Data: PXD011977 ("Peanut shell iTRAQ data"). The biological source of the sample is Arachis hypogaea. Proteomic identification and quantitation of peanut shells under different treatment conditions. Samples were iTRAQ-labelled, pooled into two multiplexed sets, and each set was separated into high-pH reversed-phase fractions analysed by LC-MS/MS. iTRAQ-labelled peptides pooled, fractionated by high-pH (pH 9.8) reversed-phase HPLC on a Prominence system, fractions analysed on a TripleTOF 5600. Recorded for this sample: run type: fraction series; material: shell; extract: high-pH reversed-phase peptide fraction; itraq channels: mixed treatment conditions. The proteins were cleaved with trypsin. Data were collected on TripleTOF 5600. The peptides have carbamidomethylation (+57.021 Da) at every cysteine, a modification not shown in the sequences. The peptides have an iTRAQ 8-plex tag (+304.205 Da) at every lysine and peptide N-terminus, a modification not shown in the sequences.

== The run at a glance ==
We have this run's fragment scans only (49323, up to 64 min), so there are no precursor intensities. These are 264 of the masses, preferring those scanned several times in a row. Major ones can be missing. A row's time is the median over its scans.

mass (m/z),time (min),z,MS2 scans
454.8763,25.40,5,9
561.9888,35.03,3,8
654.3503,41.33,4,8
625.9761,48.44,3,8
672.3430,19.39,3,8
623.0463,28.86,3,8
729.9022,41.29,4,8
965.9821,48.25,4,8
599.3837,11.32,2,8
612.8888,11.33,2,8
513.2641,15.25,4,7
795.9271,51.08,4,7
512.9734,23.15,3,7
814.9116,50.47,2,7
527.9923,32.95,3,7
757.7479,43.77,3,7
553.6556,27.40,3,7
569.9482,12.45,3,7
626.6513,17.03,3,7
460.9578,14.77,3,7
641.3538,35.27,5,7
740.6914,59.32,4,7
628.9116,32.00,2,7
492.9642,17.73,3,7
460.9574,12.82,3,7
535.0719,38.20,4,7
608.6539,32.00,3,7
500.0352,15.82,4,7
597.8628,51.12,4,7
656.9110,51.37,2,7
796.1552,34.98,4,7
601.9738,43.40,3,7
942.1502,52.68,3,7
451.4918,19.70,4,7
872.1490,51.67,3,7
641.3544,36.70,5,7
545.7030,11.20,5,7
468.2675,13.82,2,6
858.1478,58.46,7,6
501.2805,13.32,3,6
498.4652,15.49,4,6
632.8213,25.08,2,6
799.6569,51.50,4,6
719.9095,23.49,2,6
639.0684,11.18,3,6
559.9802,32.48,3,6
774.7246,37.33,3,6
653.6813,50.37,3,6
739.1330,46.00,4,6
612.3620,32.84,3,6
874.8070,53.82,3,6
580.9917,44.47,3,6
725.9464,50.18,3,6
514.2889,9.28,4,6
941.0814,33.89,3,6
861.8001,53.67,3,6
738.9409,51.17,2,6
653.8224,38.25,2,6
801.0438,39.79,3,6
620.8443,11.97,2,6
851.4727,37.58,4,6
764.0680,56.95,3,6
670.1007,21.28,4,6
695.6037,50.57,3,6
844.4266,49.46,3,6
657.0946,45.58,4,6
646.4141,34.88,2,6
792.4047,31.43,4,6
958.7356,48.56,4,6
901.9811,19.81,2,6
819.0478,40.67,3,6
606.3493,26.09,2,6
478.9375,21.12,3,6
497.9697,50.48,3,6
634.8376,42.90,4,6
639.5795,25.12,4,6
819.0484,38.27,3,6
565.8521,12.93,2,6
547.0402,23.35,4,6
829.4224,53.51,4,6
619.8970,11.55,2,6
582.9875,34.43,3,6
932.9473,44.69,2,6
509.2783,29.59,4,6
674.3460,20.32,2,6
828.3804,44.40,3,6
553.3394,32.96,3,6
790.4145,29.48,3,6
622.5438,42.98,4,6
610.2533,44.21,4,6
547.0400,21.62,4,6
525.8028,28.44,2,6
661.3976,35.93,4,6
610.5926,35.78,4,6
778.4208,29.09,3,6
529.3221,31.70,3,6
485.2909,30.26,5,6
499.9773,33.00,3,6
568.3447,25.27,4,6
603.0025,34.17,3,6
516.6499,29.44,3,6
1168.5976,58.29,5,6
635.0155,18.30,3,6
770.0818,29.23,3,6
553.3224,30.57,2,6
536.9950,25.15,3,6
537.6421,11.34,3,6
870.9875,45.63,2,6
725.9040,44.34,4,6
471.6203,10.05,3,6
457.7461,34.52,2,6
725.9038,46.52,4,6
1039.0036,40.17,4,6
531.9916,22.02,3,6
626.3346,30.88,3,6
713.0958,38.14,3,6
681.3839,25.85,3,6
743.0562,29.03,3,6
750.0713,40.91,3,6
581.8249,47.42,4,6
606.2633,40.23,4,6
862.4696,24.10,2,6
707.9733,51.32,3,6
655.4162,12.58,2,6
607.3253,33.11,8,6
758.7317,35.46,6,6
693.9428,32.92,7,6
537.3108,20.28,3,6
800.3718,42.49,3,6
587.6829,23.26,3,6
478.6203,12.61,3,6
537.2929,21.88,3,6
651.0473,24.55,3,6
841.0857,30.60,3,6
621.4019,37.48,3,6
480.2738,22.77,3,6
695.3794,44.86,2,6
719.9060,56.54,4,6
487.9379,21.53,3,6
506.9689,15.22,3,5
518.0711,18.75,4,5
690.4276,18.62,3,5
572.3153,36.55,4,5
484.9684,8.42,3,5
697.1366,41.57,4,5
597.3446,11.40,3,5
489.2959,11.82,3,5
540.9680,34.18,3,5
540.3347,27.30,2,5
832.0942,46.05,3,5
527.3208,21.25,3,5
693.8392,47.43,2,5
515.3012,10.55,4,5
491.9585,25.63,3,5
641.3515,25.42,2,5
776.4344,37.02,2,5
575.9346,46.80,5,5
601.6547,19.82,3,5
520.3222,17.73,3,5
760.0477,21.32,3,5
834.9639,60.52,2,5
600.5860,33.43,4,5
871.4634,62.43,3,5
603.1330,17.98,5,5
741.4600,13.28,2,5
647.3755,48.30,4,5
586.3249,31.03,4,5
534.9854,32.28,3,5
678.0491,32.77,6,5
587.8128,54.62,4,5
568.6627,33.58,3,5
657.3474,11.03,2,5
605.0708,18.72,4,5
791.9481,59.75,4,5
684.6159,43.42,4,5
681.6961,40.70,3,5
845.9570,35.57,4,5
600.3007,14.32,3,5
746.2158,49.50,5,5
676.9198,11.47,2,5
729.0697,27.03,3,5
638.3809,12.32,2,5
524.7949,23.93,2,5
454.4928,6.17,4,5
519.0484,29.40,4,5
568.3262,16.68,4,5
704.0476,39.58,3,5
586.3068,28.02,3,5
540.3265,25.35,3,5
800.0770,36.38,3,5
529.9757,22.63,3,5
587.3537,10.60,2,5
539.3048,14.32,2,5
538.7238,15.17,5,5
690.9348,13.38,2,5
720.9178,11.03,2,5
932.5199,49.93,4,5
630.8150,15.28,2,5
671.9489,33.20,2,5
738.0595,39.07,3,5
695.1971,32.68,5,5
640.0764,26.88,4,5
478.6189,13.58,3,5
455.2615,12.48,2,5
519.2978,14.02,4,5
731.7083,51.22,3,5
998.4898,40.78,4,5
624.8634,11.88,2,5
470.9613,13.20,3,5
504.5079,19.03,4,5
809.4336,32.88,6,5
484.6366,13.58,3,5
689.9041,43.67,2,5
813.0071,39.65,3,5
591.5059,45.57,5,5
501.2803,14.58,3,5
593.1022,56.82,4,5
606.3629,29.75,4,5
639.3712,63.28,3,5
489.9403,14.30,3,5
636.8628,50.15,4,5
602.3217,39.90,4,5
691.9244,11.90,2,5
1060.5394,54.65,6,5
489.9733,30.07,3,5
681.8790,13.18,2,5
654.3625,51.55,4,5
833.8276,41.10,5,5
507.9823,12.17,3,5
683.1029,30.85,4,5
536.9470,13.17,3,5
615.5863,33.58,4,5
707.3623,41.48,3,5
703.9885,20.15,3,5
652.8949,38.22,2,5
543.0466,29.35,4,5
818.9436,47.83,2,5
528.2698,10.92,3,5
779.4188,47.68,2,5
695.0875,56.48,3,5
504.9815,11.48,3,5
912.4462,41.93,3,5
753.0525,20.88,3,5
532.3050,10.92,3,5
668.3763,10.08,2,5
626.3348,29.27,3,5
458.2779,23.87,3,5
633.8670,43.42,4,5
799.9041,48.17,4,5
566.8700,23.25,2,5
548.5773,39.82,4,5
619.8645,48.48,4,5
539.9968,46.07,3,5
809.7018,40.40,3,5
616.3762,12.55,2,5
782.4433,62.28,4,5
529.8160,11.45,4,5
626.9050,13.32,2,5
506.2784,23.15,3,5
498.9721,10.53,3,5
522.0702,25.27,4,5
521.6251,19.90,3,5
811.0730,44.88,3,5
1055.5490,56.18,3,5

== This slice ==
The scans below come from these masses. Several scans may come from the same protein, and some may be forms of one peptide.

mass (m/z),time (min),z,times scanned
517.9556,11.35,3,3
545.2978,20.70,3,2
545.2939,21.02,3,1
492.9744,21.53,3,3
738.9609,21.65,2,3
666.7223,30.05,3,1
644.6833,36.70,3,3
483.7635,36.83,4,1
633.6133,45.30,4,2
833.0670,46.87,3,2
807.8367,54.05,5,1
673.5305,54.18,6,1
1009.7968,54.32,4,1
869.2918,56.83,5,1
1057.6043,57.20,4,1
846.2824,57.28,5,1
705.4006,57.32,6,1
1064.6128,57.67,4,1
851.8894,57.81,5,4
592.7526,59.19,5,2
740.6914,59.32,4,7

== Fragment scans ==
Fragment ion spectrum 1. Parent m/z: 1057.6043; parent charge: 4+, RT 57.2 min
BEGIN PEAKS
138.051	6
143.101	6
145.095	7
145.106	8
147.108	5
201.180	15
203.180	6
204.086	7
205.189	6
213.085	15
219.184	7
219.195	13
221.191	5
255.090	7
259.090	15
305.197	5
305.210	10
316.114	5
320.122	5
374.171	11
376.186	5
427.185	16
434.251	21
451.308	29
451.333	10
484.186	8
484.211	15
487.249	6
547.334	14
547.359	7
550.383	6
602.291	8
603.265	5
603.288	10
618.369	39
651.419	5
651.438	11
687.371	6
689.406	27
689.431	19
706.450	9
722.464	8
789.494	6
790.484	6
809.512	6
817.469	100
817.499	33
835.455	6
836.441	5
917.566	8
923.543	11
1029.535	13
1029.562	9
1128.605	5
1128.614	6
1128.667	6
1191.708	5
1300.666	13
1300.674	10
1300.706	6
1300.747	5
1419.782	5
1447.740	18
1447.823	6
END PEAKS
Sequence: ELAAQPDVDGFLVGGASLKPEFIDIINSATVK
Estimated confidence: 0.90
Source protein: Triosephosphate isomerase (Ahy_B08g094191, A0A444Y8D3)
Interpreted peaks:
550.383 y2+
651.438 y3+
722.464 y4+
809.512 y5+
923.543 y6+
434.251 b1+
547.334 b2+
618.369 b3+
689.406 b4+
817.469 b5+
1029.562 b7+
1128.614 b8+
1300.666 b10+
1447.740 b11+
320.122 int DGF
374.171 int PEF
376.186 int FID
305.210 cleaved tag

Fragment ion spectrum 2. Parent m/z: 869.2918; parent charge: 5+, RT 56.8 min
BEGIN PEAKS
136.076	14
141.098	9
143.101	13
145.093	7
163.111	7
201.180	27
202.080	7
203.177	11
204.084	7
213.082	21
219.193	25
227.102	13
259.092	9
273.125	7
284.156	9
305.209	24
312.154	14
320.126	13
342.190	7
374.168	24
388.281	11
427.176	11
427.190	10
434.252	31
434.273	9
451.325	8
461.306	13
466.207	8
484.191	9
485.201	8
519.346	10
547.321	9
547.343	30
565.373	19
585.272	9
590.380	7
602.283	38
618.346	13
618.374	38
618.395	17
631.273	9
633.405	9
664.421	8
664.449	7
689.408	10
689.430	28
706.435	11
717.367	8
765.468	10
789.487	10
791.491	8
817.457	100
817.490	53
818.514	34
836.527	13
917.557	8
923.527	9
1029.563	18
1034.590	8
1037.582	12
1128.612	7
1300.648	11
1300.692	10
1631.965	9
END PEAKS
Sequence: ELAAQPDVDGFLVGGASLKPEFIDIINSATVKN as its M+1 isotope
Estimated confidence: 0.90
Source protein: Triosephosphate isomerase (Ahy_B08g094191, A0A444Y8D3)
Interpreted peaks:
664.421 y3+
765.468 y4+
836.527 y5+
923.527 y6+
1037.582 y7+
434.252 b1+
547.343 b2+
618.374 b3+
689.408 b4+
817.457 b5+
1029.563 b7+
1128.612 b8+
1300.648 b10+
818.514 y5-H2O+
519.346 a2+
590.380 a3+
312.154 int PDV
374.168 int PEF
427.176 int PDVD
305.209 cleaved tag

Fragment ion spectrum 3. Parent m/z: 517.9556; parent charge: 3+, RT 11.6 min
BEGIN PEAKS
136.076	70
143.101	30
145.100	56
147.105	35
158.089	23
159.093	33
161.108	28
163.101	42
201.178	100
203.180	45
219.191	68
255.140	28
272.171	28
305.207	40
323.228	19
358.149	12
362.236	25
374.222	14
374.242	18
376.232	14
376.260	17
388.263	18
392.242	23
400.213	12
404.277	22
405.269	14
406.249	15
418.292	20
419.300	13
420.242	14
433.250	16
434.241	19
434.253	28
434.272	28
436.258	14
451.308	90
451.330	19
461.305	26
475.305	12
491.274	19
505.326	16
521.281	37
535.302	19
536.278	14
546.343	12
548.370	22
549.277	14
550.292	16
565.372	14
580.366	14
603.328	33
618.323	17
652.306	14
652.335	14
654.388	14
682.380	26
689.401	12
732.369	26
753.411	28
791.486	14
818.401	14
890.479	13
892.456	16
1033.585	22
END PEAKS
Sequence: ETFAYANK
Estimated confidence: 0.30
Could also be: other 0.70
Source protein: Pre-mRNA-processing protein (Ahy_B06g085899, A0A444YVX5), if the peptide is right
Interpreted peaks:
565.372 y2+
434.253 b1+
535.302 b2+
682.380 b3+
753.411 b4+
654.388 a3+
136.076 immonium Y

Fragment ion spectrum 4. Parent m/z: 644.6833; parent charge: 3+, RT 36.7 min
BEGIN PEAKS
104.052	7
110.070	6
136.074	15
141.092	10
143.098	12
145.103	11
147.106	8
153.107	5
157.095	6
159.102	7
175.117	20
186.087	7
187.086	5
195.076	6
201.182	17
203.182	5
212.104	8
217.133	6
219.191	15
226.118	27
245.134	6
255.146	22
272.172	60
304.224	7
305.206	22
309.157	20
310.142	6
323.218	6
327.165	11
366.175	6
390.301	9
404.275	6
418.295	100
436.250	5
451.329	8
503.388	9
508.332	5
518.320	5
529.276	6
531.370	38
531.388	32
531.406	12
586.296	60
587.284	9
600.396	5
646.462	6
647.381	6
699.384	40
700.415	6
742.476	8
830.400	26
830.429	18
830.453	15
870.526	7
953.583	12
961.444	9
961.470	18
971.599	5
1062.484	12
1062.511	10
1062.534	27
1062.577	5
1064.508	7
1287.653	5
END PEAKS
Sequence: LINPQTMMLGQEPR
Estimated confidence: 0.99
Source protein: MPN domain-containing protein (Ahy_A10g051264, A0A445BC64)
Interpreted peaks:
175.117 y1+
272.172 y2+
529.276 y4+
586.296 y5+
699.384 y6+
830.429 y7+
961.470 y8+
1062.511 y9+
418.295 b1+
531.388 b2+
742.476 b4+
870.526 b5+
971.599 b6+
255.146 y2-NH3+
587.284 y10-NH3++
953.583 b6-H2O+
390.301 a1+
503.388 a2+
186.087 int GQ
212.104 int NP
226.118 int PQ
245.134 int ML
309.157 int PQT-H2O
327.165 int PQT
104.052 immonium M

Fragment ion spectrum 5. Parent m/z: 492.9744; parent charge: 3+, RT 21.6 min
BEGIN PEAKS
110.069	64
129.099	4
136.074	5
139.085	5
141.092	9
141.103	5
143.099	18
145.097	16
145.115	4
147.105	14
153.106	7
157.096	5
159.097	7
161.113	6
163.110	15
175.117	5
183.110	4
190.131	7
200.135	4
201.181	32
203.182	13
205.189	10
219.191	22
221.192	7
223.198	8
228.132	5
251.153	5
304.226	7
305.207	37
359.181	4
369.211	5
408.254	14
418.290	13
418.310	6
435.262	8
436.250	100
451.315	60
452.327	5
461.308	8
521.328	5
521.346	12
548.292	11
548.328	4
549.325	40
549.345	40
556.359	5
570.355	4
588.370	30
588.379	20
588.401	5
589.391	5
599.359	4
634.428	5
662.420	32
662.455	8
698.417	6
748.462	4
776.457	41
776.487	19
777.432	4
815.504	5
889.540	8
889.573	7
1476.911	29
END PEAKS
Sequence: MLLNLHK
Estimated confidence: 0.99
Source protein: MPN domain-containing protein (Ahy_A10g051264, A0A445BC64)
Interpreted peaks:
451.315 y1+
588.379 y2+
815.504 y4+
408.254 y4++
521.346 y6++
436.250 b1+
549.345 b2+
662.420 b3+
776.457 b4+
889.540 b5+
634.428 a3+
748.462 a4+
1476.911 prec+
228.132 int LN
110.069 immonium H

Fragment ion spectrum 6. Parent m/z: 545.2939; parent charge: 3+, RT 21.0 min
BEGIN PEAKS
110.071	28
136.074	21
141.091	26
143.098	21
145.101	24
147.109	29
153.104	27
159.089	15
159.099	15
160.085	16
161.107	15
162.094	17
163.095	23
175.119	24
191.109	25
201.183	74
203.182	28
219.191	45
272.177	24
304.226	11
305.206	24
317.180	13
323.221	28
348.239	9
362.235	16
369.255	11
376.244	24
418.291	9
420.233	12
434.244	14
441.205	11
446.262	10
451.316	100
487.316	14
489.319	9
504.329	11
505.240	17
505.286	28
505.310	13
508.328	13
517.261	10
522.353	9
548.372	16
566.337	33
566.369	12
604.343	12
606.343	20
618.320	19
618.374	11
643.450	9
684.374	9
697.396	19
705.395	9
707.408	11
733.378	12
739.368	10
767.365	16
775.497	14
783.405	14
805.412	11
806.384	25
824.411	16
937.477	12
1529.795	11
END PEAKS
Sequence: AETMSLMDK
Estimated confidence: 0.99
Source protein: Nas2 N-terminal domain-containing protein (Ahy_B03g064874, A0A445A0G2)
Interpreted peaks:
451.316 y1+
566.337 y2+
697.396 y3+
376.244 b1+
505.286 b2+
606.343 b3+
824.411 b5+

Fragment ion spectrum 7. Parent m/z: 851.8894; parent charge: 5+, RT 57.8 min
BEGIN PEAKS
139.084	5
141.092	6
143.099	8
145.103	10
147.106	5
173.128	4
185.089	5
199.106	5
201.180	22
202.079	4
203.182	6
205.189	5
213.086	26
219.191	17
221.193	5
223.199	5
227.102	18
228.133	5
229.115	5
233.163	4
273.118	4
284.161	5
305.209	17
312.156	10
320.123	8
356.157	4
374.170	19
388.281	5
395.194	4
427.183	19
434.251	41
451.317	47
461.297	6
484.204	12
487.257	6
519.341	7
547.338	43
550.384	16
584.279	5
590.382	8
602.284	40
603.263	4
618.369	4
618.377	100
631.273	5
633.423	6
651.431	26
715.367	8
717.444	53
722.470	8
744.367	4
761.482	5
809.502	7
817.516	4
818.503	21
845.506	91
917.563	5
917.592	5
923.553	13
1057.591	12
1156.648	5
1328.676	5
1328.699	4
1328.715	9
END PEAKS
Sequence: ELAVQPDVDGFLVGGASLKPEFIDIINSATVK
Estimated confidence: 0.90
Source protein: a variant or close relative of Triosephosphate isomerase (Ahy_B08g094191, A0A444Y8D3)
Interpreted peaks:
451.317 y1+
550.384 y2+
651.431 y3+
722.470 y4+
809.502 y5+
923.553 y6+
434.251 b1+
547.338 b2+
618.377 b3+
717.444 b4+
845.506 b5+
1057.591 b7+
1156.648 b8+
1328.699 b10+
633.423 y3-H2O+
519.341 a2+
590.382 a3+
199.106 int PE-CO
213.086 int PD
227.102 int PE
228.133 int VQ
273.118 int NSA
312.156 int PDV
320.123 int DGF
356.157 int PEF-H2O
374.170 int PEF
427.183 int PDVD
484.204 int PDVDG
487.257 int PEFI
602.284 int PEFID
631.273 int PDVDGF
715.367 int PEFIDI

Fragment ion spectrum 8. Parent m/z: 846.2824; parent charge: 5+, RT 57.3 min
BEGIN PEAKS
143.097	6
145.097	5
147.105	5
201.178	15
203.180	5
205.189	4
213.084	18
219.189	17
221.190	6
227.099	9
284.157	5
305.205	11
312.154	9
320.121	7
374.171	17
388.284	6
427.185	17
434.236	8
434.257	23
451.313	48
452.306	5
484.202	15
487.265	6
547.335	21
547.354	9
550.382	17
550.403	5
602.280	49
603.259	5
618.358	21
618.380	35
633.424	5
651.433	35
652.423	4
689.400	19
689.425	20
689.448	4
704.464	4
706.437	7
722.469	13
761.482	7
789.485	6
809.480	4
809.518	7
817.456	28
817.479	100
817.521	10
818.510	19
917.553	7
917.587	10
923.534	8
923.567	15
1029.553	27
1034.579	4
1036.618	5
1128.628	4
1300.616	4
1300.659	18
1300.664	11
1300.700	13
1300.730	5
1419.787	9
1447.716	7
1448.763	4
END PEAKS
Same neutral mass as scan 1, in a different charge state and at about the same time. Shared peaks include scan 1's b8+, b10+, b11+, y2+, y3+, y4+, y5+ and y6+.
Sequence: ELAAQPDVDGFLVGGASLKPEFIDIINSATVK
Estimated confidence: 0.99
Source protein: Triosephosphate isomerase (Ahy_B08g094191, A0A444Y8D3)
Interpreted peaks:
451.313 y1+
550.382 y2+
651.433 y3+
722.469 y4+
809.518 y5+
923.534 y6+
1036.618 y7+
434.257 b1+
547.335 b2+
618.380 b3+
689.425 b4+
817.479 b5+
1029.553 b7+
1128.628 b8+
1300.664 b10+
1447.716 b11+
633.424 y3-H2O+
704.464 y4-H2O+
312.154 int PDV
320.121 int DGF
374.171 int PEF
484.202 int PDVDG
602.280 int PEFID

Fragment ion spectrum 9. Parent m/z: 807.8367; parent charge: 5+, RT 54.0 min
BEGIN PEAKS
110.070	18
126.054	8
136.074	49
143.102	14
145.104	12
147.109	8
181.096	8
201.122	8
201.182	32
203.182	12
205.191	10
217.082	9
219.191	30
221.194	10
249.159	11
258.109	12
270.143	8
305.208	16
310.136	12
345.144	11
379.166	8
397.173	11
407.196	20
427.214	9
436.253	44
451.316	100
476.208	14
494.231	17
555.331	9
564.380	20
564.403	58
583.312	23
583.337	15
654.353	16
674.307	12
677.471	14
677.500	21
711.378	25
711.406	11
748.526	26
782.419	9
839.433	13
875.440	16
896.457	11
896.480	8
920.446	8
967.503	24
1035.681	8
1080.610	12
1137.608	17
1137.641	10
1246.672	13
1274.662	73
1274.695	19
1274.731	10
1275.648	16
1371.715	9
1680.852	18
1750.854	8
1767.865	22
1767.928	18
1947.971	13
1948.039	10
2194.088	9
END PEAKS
Sequence: MFAGAGGALGHPPPDSPTLDSSEQVYISSLALLK
Estimated confidence: 0.99
Source protein: MPN domain-containing protein (Ahy_A10g051264, A0A445BC64)
Interpreted peaks:
451.316 y1+
564.403 y2+
677.500 y3+
748.526 y4+
1035.681 y7+
436.253 b1+
583.312 b2+
654.353 b3+
711.378 b4+
782.419 b5+
839.433 b6+
896.457 b7+
967.503 b8+
1137.608 b10+
1274.662 b11+
1371.715 b12+
1680.852 b15+
1767.865 b16+
2194.088 b20+
875.440 b16-H2O++
1947.971 b18-H2O+
555.331 a2+
1246.672 a11+
201.122 int IS
217.082 int SE
258.109 int EQ
397.173 int PPDS
110.070 immonium H
136.074 immonium Y

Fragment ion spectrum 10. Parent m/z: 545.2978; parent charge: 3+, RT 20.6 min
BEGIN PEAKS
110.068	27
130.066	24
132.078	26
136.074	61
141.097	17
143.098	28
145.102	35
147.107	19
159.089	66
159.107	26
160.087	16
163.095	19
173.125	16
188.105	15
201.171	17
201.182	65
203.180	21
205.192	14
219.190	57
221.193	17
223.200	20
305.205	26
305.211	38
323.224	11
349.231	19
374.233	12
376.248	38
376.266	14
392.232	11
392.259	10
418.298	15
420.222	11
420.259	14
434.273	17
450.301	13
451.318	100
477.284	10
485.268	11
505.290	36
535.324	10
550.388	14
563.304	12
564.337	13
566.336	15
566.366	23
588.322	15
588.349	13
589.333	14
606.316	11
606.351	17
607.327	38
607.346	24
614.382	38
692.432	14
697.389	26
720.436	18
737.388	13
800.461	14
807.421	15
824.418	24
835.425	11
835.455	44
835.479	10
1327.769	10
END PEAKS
The same precursor as scan 6 and at about the same time. Recurring here: that scan's b1+, b2+, b3+, b5+, y1+, y2+ and y3+.
Sequence: AETMSLMDK
Estimated confidence: 0.99
Source protein: Nas2 N-terminal domain-containing protein (Ahy_B03g064874, A0A445A0G2)
Interpreted peaks:
451.318 y1+
566.336 y2+
697.389 y3+
376.248 b1+
505.290 b2+
606.351 b3+
737.388 b4+
824.418 b5+
588.322 b3-H2O+
305.211 cleaved tag

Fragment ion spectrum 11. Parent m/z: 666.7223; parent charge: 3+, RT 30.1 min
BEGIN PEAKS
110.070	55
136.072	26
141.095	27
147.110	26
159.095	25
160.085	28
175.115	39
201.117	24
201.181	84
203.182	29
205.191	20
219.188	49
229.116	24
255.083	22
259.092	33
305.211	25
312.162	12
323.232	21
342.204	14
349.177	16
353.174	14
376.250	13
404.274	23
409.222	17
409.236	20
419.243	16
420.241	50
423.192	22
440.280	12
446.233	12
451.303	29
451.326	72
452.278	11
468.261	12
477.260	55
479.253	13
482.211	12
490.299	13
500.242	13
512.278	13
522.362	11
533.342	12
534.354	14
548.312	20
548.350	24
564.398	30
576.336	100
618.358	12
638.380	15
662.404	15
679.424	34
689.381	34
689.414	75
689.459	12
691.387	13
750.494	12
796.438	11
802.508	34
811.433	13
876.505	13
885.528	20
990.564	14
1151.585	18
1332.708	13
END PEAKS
Sequence: DGVILTSTDLN[Deamidated]IK
Estimated confidence: 0.98
Source protein: Uncharacterized protein (Ahy_A05g023619, A0A445D4A2)
Interpreted peaks:
451.326 y1+
564.398 y2+
679.424 y3+
548.312 y7++
420.241 b1+
477.260 b2+
576.336 b3+
689.414 b4+
802.508 b5+
990.564 b7+
662.404 y3-NH3+
885.528 b6-H2O+
342.204 int LN[Deamidated]I
305.211 cleaved tag

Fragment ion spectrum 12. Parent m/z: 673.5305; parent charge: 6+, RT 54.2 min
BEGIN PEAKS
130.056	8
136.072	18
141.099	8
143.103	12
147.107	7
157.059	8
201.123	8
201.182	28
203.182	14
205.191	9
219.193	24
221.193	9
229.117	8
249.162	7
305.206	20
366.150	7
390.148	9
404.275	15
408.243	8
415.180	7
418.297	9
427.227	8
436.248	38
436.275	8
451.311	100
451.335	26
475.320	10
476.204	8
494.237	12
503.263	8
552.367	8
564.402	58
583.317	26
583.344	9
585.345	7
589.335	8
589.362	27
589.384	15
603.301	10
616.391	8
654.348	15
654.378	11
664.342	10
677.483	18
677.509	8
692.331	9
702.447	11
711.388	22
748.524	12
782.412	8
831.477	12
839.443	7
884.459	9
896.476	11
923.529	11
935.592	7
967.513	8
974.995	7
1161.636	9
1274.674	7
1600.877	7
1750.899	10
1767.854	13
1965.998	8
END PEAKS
Sequence: MFAGAGGALGHPPPDSPTLDSSEQVYISSLALLK as its M+1 isotope
Estimated confidence: 0.85
Could also be: other 0.15
Source protein: MPN domain-containing protein (Ahy_A10g051264, A0A445BC64)
Interpreted peaks:
451.311 y1+
564.402 y2+
677.483 y3+
748.524 y4+
436.248 b1+
583.317 b2+
654.348 b3+
711.388 b4+
782.412 b5+
839.443 b6+
896.476 b7+
967.513 b8+
1274.674 b11+
1767.854 b16+
884.459 b16++
1965.998 b18+
201.123 int IS
229.117 int LD

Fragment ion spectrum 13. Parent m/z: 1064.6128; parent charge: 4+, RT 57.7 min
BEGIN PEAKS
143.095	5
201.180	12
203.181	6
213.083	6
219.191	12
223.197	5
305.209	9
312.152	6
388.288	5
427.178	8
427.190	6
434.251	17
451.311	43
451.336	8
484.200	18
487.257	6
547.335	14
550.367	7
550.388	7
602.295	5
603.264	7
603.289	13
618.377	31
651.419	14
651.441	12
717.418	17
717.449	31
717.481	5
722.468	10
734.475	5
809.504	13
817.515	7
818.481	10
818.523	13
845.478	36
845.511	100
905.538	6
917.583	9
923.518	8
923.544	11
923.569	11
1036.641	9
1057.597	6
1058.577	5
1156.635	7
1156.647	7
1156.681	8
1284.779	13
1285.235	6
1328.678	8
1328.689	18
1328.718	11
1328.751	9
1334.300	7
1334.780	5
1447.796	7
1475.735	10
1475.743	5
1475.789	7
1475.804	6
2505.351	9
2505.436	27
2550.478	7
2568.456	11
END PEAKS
Same neutral mass as scan 7, at another charge and at about the same time. The peaks in common include that scan's b8+, b10+, y1+, y2+, y3+, y4+, y5+ and y6+.
Sequence: ELAVQPDVDGFLVGGASLKPEFIDIINSATVK
Estimated confidence: 0.99
Source protein: a variant or close relative of Triosephosphate isomerase (Ahy_B08g094191, A0A444Y8D3)
Interpreted peaks:
451.311 y1+
550.388 y2+
651.441 y3+
722.468 y4+
809.504 y5+
923.544 y6+
1036.641 y7+
2568.456 y19+
1334.300 y20++
434.251 b1+
547.335 b2+
618.377 b3+
717.449 b4+
845.511 b5+
1057.597 b7+
1156.647 b8+
1328.689 b10+
1475.789 b11+
2505.436 b19+
905.538 y6-H2O+
818.481 y12-H2O++
2550.478 y19-H2O+
817.515 a5+
487.257 int PEFI

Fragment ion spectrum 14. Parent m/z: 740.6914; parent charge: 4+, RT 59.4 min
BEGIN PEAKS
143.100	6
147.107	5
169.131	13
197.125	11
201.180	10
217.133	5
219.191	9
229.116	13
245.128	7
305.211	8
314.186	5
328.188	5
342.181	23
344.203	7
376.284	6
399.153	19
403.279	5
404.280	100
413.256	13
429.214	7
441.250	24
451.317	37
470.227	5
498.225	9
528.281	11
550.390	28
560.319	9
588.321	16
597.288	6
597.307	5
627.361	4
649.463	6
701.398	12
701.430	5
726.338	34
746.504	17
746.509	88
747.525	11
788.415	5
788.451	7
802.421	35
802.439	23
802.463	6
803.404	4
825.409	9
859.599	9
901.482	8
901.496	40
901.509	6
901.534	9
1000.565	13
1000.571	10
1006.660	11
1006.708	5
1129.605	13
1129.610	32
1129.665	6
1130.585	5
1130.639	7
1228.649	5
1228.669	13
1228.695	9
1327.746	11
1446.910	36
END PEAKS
Sequence: VPGEDVVEVVVSPPFVFLPVVK
Estimated confidence: 0.99
Source protein: Triosephosphate isomerase (Ahy_B08g094191, A0A444Y8D3)
Interpreted peaks:
451.317 y1+
550.390 y2+
649.463 y3+
746.509 y4+
859.599 y5+
1006.660 y6+
1446.910 y10+
404.280 b1+
802.421 b5+
901.496 b6+
1000.565 b7+
1129.605 b8+
1228.669 b9+
1327.746 b10+
376.284 a1+
217.133 int PF-CO
245.128 int PF
328.188 int VVE
342.181 int PPF
399.153 int PGED
429.214 int SPPF
441.250 int PPFV
588.321 int PPFVF
597.288 int PGEDVV
305.211 cleaved tag

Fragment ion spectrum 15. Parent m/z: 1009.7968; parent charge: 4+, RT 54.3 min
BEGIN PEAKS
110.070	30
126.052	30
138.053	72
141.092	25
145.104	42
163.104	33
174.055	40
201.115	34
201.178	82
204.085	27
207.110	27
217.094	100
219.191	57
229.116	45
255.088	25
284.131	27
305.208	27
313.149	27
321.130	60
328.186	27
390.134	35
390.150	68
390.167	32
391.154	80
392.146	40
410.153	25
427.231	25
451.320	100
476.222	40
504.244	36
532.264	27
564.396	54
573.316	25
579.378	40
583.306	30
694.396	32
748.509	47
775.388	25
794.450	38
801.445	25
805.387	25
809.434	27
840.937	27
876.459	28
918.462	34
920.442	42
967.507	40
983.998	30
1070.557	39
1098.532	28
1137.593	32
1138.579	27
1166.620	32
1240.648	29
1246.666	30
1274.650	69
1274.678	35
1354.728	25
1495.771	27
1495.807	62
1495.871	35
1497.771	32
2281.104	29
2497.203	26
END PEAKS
Sequence: MFAGAGGALGHPPPDSPTLDSSEQVYISSLALLK as its M+1 isotope
Estimated confidence: 0.80
Could also be: other 0.20
Source protein: MPN domain-containing protein (Ahy_A10g051264, A0A445BC64), if the peptide is right
Interpreted peaks:
451.320 y1+
564.396 y2+
748.509 y4+
583.306 b2+
967.507 b8+
1137.593 b10+
1274.650 b11+
840.937 b15++
2281.104 b21+
2497.203 b23+
110.070 immonium H
305.208 cleaved tag

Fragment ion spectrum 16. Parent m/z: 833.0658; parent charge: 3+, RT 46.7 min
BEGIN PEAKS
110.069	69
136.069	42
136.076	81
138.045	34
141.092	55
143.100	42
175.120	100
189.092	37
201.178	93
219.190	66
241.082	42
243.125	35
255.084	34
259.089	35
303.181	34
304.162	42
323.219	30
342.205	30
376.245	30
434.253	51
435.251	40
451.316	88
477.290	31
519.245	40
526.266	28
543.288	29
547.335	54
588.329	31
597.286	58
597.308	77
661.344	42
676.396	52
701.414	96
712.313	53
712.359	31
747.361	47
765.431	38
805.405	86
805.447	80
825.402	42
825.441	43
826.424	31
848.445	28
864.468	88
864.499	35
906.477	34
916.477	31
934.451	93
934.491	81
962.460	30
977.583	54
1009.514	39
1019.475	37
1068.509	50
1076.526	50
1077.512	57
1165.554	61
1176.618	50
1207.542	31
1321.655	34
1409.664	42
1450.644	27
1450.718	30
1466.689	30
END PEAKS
Sequence: ELEEEIENMGGHLN[Deamidated]AYTSR
Estimated confidence: 0.98
Source protein: mitochondrial processing peptidase (Ahy_A07g036377, A0A445CG04)
Interpreted peaks:
175.120 y1+
526.266 y4+
597.308 y5+
712.313 y6+
825.402 y7+
962.460 y8+
1019.475 y9+
1076.526 y10+
1207.542 y11+
1450.644 y13+
434.253 b1+
547.335 b2+
805.405 b4+
934.451 b5+
110.069 immonium H
136.076 immonium Y

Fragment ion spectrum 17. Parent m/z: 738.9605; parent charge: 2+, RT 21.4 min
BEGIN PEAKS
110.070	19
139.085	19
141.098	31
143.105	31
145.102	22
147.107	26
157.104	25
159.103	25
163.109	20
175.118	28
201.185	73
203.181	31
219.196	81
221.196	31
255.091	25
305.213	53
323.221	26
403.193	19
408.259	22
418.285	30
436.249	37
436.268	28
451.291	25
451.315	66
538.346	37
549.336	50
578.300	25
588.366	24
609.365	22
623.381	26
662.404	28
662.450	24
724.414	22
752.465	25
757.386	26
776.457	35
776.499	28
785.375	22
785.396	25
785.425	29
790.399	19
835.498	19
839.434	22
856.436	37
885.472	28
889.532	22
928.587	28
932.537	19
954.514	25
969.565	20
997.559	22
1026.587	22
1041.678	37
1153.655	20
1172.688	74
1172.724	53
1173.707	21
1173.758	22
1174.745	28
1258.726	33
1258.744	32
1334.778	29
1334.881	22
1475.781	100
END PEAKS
The same neutral mass as scan 5, in a different charge state and at about the same time. Recurring here: scan 5's b1+, b2+, b3+, b4+, b5+, y1+, y2+ and y4++.
Sequence: MLLNLHK
Estimated confidence: 0.95
Source protein: MPN domain-containing protein (Ahy_A10g051264, A0A445BC64)
Interpreted peaks:
451.315 y1+
588.366 y2+
408.259 y4++
928.587 y5+
1041.678 y6+
436.249 b1+
549.336 b2+
662.404 b3+
776.457 b4+
889.532 b5+
1026.587 b6+
110.070 immonium H
305.213 cleaved tag

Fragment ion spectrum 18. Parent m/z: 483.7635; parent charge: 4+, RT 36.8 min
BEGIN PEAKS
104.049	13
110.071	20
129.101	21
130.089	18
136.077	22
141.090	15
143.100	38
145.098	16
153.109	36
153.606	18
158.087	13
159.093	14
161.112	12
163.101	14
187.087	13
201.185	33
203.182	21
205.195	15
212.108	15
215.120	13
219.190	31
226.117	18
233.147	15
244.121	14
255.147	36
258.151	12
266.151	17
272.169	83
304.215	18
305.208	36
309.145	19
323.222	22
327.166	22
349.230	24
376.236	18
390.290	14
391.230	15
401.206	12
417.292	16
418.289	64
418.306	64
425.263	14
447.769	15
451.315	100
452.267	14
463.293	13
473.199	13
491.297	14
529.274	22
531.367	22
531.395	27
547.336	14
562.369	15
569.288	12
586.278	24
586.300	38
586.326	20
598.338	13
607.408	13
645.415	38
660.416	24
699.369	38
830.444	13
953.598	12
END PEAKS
The same neutral mass as scan 4, in a different charge state and at about the same time. Shared peaks include scan 4's b1+, y2+, y4+, y5+ and y6+.
Sequence: LINPQTMMLGQEPR
Estimated confidence: 0.90
Source protein: MPN domain-containing protein (Ahy_A10g051264, A0A445BC64)
Interpreted peaks:
272.169 y2+
401.206 y3+
529.274 y4+
586.300 y5+
699.369 y6+
418.289 b1+
531.367 b2+
645.415 b3+
255.147 y2-NH3+
390.290 a1+
104.049 immonium M
305.208 cleaved tag

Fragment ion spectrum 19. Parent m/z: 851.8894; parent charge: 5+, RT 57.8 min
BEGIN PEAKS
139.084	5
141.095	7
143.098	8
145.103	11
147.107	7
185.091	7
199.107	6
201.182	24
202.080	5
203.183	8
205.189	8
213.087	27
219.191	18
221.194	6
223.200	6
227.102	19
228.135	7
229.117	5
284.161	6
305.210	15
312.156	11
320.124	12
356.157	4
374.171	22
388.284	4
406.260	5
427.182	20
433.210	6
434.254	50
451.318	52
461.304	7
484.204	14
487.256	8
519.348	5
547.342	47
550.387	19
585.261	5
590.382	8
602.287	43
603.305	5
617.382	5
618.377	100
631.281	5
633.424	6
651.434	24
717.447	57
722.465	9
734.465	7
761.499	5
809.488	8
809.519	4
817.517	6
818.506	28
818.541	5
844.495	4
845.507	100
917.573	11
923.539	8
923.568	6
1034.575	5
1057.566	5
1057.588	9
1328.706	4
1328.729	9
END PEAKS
The same precursor as scan 7 and at about the same time. Shared peaks include scan 7's b7+, b10+, y1+, y2+, y3+, y4+, y5+ and y6+.
Sequence: ELAVQPDVDGFLVGGASLKPEFIDIINSATVK
Estimated confidence: 0.90
Source protein: a variant or close relative of Triosephosphate isomerase (Ahy_B08g094191, A0A444Y8D3)
Interpreted peaks:
451.318 y1+
550.387 y2+
651.434 y3+
722.465 y4+
809.488 y5+
923.539 y6+
434.254 b1+
547.342 b2+
618.377 b3+
717.447 b4+
845.507 b5+
1057.588 b7+
1328.706 b10+
633.424 y3-H2O+
406.260 a1+
519.348 a2+
590.382 a3+
185.091 int PD-CO
199.107 int PE-CO
213.087 int PD
227.102 int PE
228.135 int VQ
229.117 int ID
312.156 int PDV
320.124 int DGF
374.171 int PEF
427.182 int PDVD
433.210 int DGFL
484.204 int PDVDG
487.256 int PEFI

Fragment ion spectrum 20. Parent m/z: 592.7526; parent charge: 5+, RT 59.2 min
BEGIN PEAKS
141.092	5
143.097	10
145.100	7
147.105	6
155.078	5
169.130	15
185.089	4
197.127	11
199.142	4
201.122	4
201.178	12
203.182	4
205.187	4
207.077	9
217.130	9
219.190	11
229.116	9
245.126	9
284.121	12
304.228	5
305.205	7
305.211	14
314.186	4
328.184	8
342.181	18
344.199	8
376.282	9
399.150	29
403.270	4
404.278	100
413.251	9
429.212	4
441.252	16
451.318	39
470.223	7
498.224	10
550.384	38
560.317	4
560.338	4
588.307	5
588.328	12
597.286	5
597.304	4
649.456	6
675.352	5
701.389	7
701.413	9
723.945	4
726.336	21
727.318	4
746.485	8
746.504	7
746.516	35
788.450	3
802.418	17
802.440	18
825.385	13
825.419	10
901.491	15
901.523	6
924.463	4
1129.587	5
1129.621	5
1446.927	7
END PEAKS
The same neutral mass as scan 14, at another charge and at about the same time. Recurring here: that scan's b5+, b6+, b8+, y1+, y2+, y3+, y4+ and y10+.
Sequence: VPGEDVVEVVVSPPFVFLPVVK
Estimated confidence: 0.90
Source protein: Triosephosphate isomerase (Ahy_B08g094191, A0A444Y8D3)
Interpreted peaks:
451.318 y1+
550.384 y2+
649.456 y3+
746.504 y4+
1446.927 y10+
723.945 y10++
404.278 b1+
802.418 b5+
901.491 b6+
1129.621 b8+
376.282 a1+
284.121 int PGE
328.184 int VVE
342.181 int PPF
344.199 int PFV
399.150 int PGED
429.212 int SPPF
597.286 int PGEDVV
305.211 cleaved tag

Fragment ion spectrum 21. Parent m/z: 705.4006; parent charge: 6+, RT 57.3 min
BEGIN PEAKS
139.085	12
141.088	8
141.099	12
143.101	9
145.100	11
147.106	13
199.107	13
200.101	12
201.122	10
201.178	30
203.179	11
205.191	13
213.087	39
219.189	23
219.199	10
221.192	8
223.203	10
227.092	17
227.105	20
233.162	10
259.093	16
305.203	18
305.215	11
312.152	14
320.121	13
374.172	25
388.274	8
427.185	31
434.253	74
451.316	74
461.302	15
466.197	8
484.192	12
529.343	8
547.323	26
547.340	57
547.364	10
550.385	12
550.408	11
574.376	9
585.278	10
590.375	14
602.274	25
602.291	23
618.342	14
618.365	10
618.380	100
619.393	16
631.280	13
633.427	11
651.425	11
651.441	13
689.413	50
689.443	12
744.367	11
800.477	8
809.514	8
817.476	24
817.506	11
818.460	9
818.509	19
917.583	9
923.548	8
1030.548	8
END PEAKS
The same neutral mass as scan 8, in a different charge state and at about the same time. Recurring here: that scan's b3+, b4+, b5+, y1+, y2+, y3+, y5+ and y6+.
Sequence: ELAAQPDVDGFLVGGASLKPEFIDIINSATVK
Estimated confidence: 0.90
Source protein: Triosephosphate isomerase (Ahy_B08g094191, A0A444Y8D3)
Interpreted peaks:
451.316 y1+
550.385 y2+
651.441 y3+
809.514 y5+
923.548 y6+
434.253 b1+
547.340 b2+
618.380 b3+
689.413 b4+
817.476 b5+
633.427 y3-H2O+
818.460 y12-H2O++
590.375 a3+
374.172 int PEF
427.185 int PDVD
305.215 cleaved tag

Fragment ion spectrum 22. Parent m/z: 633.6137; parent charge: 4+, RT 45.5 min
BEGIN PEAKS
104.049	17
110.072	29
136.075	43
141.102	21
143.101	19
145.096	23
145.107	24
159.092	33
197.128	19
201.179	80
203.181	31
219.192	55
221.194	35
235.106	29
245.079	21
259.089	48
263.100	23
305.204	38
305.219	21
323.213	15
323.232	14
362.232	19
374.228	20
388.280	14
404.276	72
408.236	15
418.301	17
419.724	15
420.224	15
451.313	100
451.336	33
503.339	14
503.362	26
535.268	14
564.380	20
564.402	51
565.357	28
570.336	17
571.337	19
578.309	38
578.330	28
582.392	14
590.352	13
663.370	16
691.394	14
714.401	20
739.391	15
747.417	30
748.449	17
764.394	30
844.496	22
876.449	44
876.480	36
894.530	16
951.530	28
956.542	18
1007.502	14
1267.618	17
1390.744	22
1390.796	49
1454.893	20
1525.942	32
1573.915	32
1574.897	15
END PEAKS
Sequence: not identified

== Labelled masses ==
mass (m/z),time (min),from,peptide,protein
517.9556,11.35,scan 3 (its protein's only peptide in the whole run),ETFAYANK (only a guess),"Pre-mRNA-processing protein (A0A444YVX5), if the peptide is right (rests on one peptide)"
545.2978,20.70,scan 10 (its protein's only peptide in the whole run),AETMSLMDK,Nas2 N-terminal domain-containing protein (A0A445A0G2) (rests on one peptide)
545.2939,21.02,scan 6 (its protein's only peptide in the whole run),AETMSLMDK,Nas2 N-terminal domain-containing protein (A0A445A0G2) (rests on one peptide)
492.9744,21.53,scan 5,MLLNLHK,MPN domain-containing protein (A0A445BC64)
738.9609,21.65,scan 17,MLLNLHK,MPN domain-containing protein (A0A445BC64)
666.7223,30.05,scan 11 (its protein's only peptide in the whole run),DGVILTSTDLN[Deamidated]IK,Uncharacterized protein (A0A445D4A2) (rests on one peptide)
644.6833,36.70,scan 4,LINPQTMMLGQEPR,MPN domain-containing protein (A0A445BC64)
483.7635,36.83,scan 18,LINPQTMMLGQEPR,MPN domain-containing protein (A0A445BC64)
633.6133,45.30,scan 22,unlabelled,-
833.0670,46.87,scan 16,ELEEEIENMGGHLN[Deamidated]AYTSR,mitochondrial processing peptidase (A0A445CG04)
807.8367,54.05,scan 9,MFAGAGGALGHPPPDSPTLDSSEQVYISSLALLK,MPN domain-containing protein (A0A445BC64)
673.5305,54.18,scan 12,MFAGAGGALGHPPPDSPTLDSSEQVYISSLALLK as its M+1 isotope,MPN domain-containing protein (A0A445BC64)
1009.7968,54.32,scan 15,MFAGAGGALGHPPPDSPTLDSSEQVYISSLALLK as its M+1 isotope (uncertain),"MPN domain-containing protein (A0A445BC64), if the peptide is right"
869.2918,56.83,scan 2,ELAAQPDVDGFLVGGASLKPEFIDIINSATVKN as its M+1 isotope,Triosephosphate isomerase (A0A444Y8D3)
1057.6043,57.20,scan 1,ELAAQPDVDGFLVGGASLKPEFIDIINSATVK,Triosephosphate isomerase (A0A444Y8D3)
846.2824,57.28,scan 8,ELAAQPDVDGFLVGGASLKPEFIDIINSATVK,Triosephosphate isomerase (A0A444Y8D3)
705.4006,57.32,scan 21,ELAAQPDVDGFLVGGASLKPEFIDIINSATVK,Triosephosphate isomerase (A0A444Y8D3)
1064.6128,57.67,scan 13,ELAVQPDVDGFLVGGASLKPEFIDIINSATVK,a variant or close relative of Triosephosphate isomerase (A0A444Y8D3)
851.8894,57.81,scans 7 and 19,ELAVQPDVDGFLVGGASLKPEFIDIINSATVK,a variant or close relative of Triosephosphate isomerase (A0A444Y8D3)
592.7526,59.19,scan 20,VPGEDVVEVVVSPPFVFLPVVK,Triosephosphate isomerase (A0A444Y8D3)
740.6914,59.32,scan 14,VPGEDVVEVVVSPPFVFLPVVK,Triosephosphate isomerase (A0A444Y8D3)

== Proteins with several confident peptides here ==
- Scans 1, 2, 7, 8, 13, 14, 19, 20 and 21: 4 peptides of Triosephosphate isomerase (Ahy_B08g094191, A0A444Y8D3) or of its close relatives.
- Scans 4, 5, 9, 12, 17 and 18: 3 peptides of MPN domain-containing protein (Ahy_A10g051264, A0A445BC64). These scans cover residues 7-40, 183-196 and 237-243 of its 330 residues. Scan 15 may belong here too.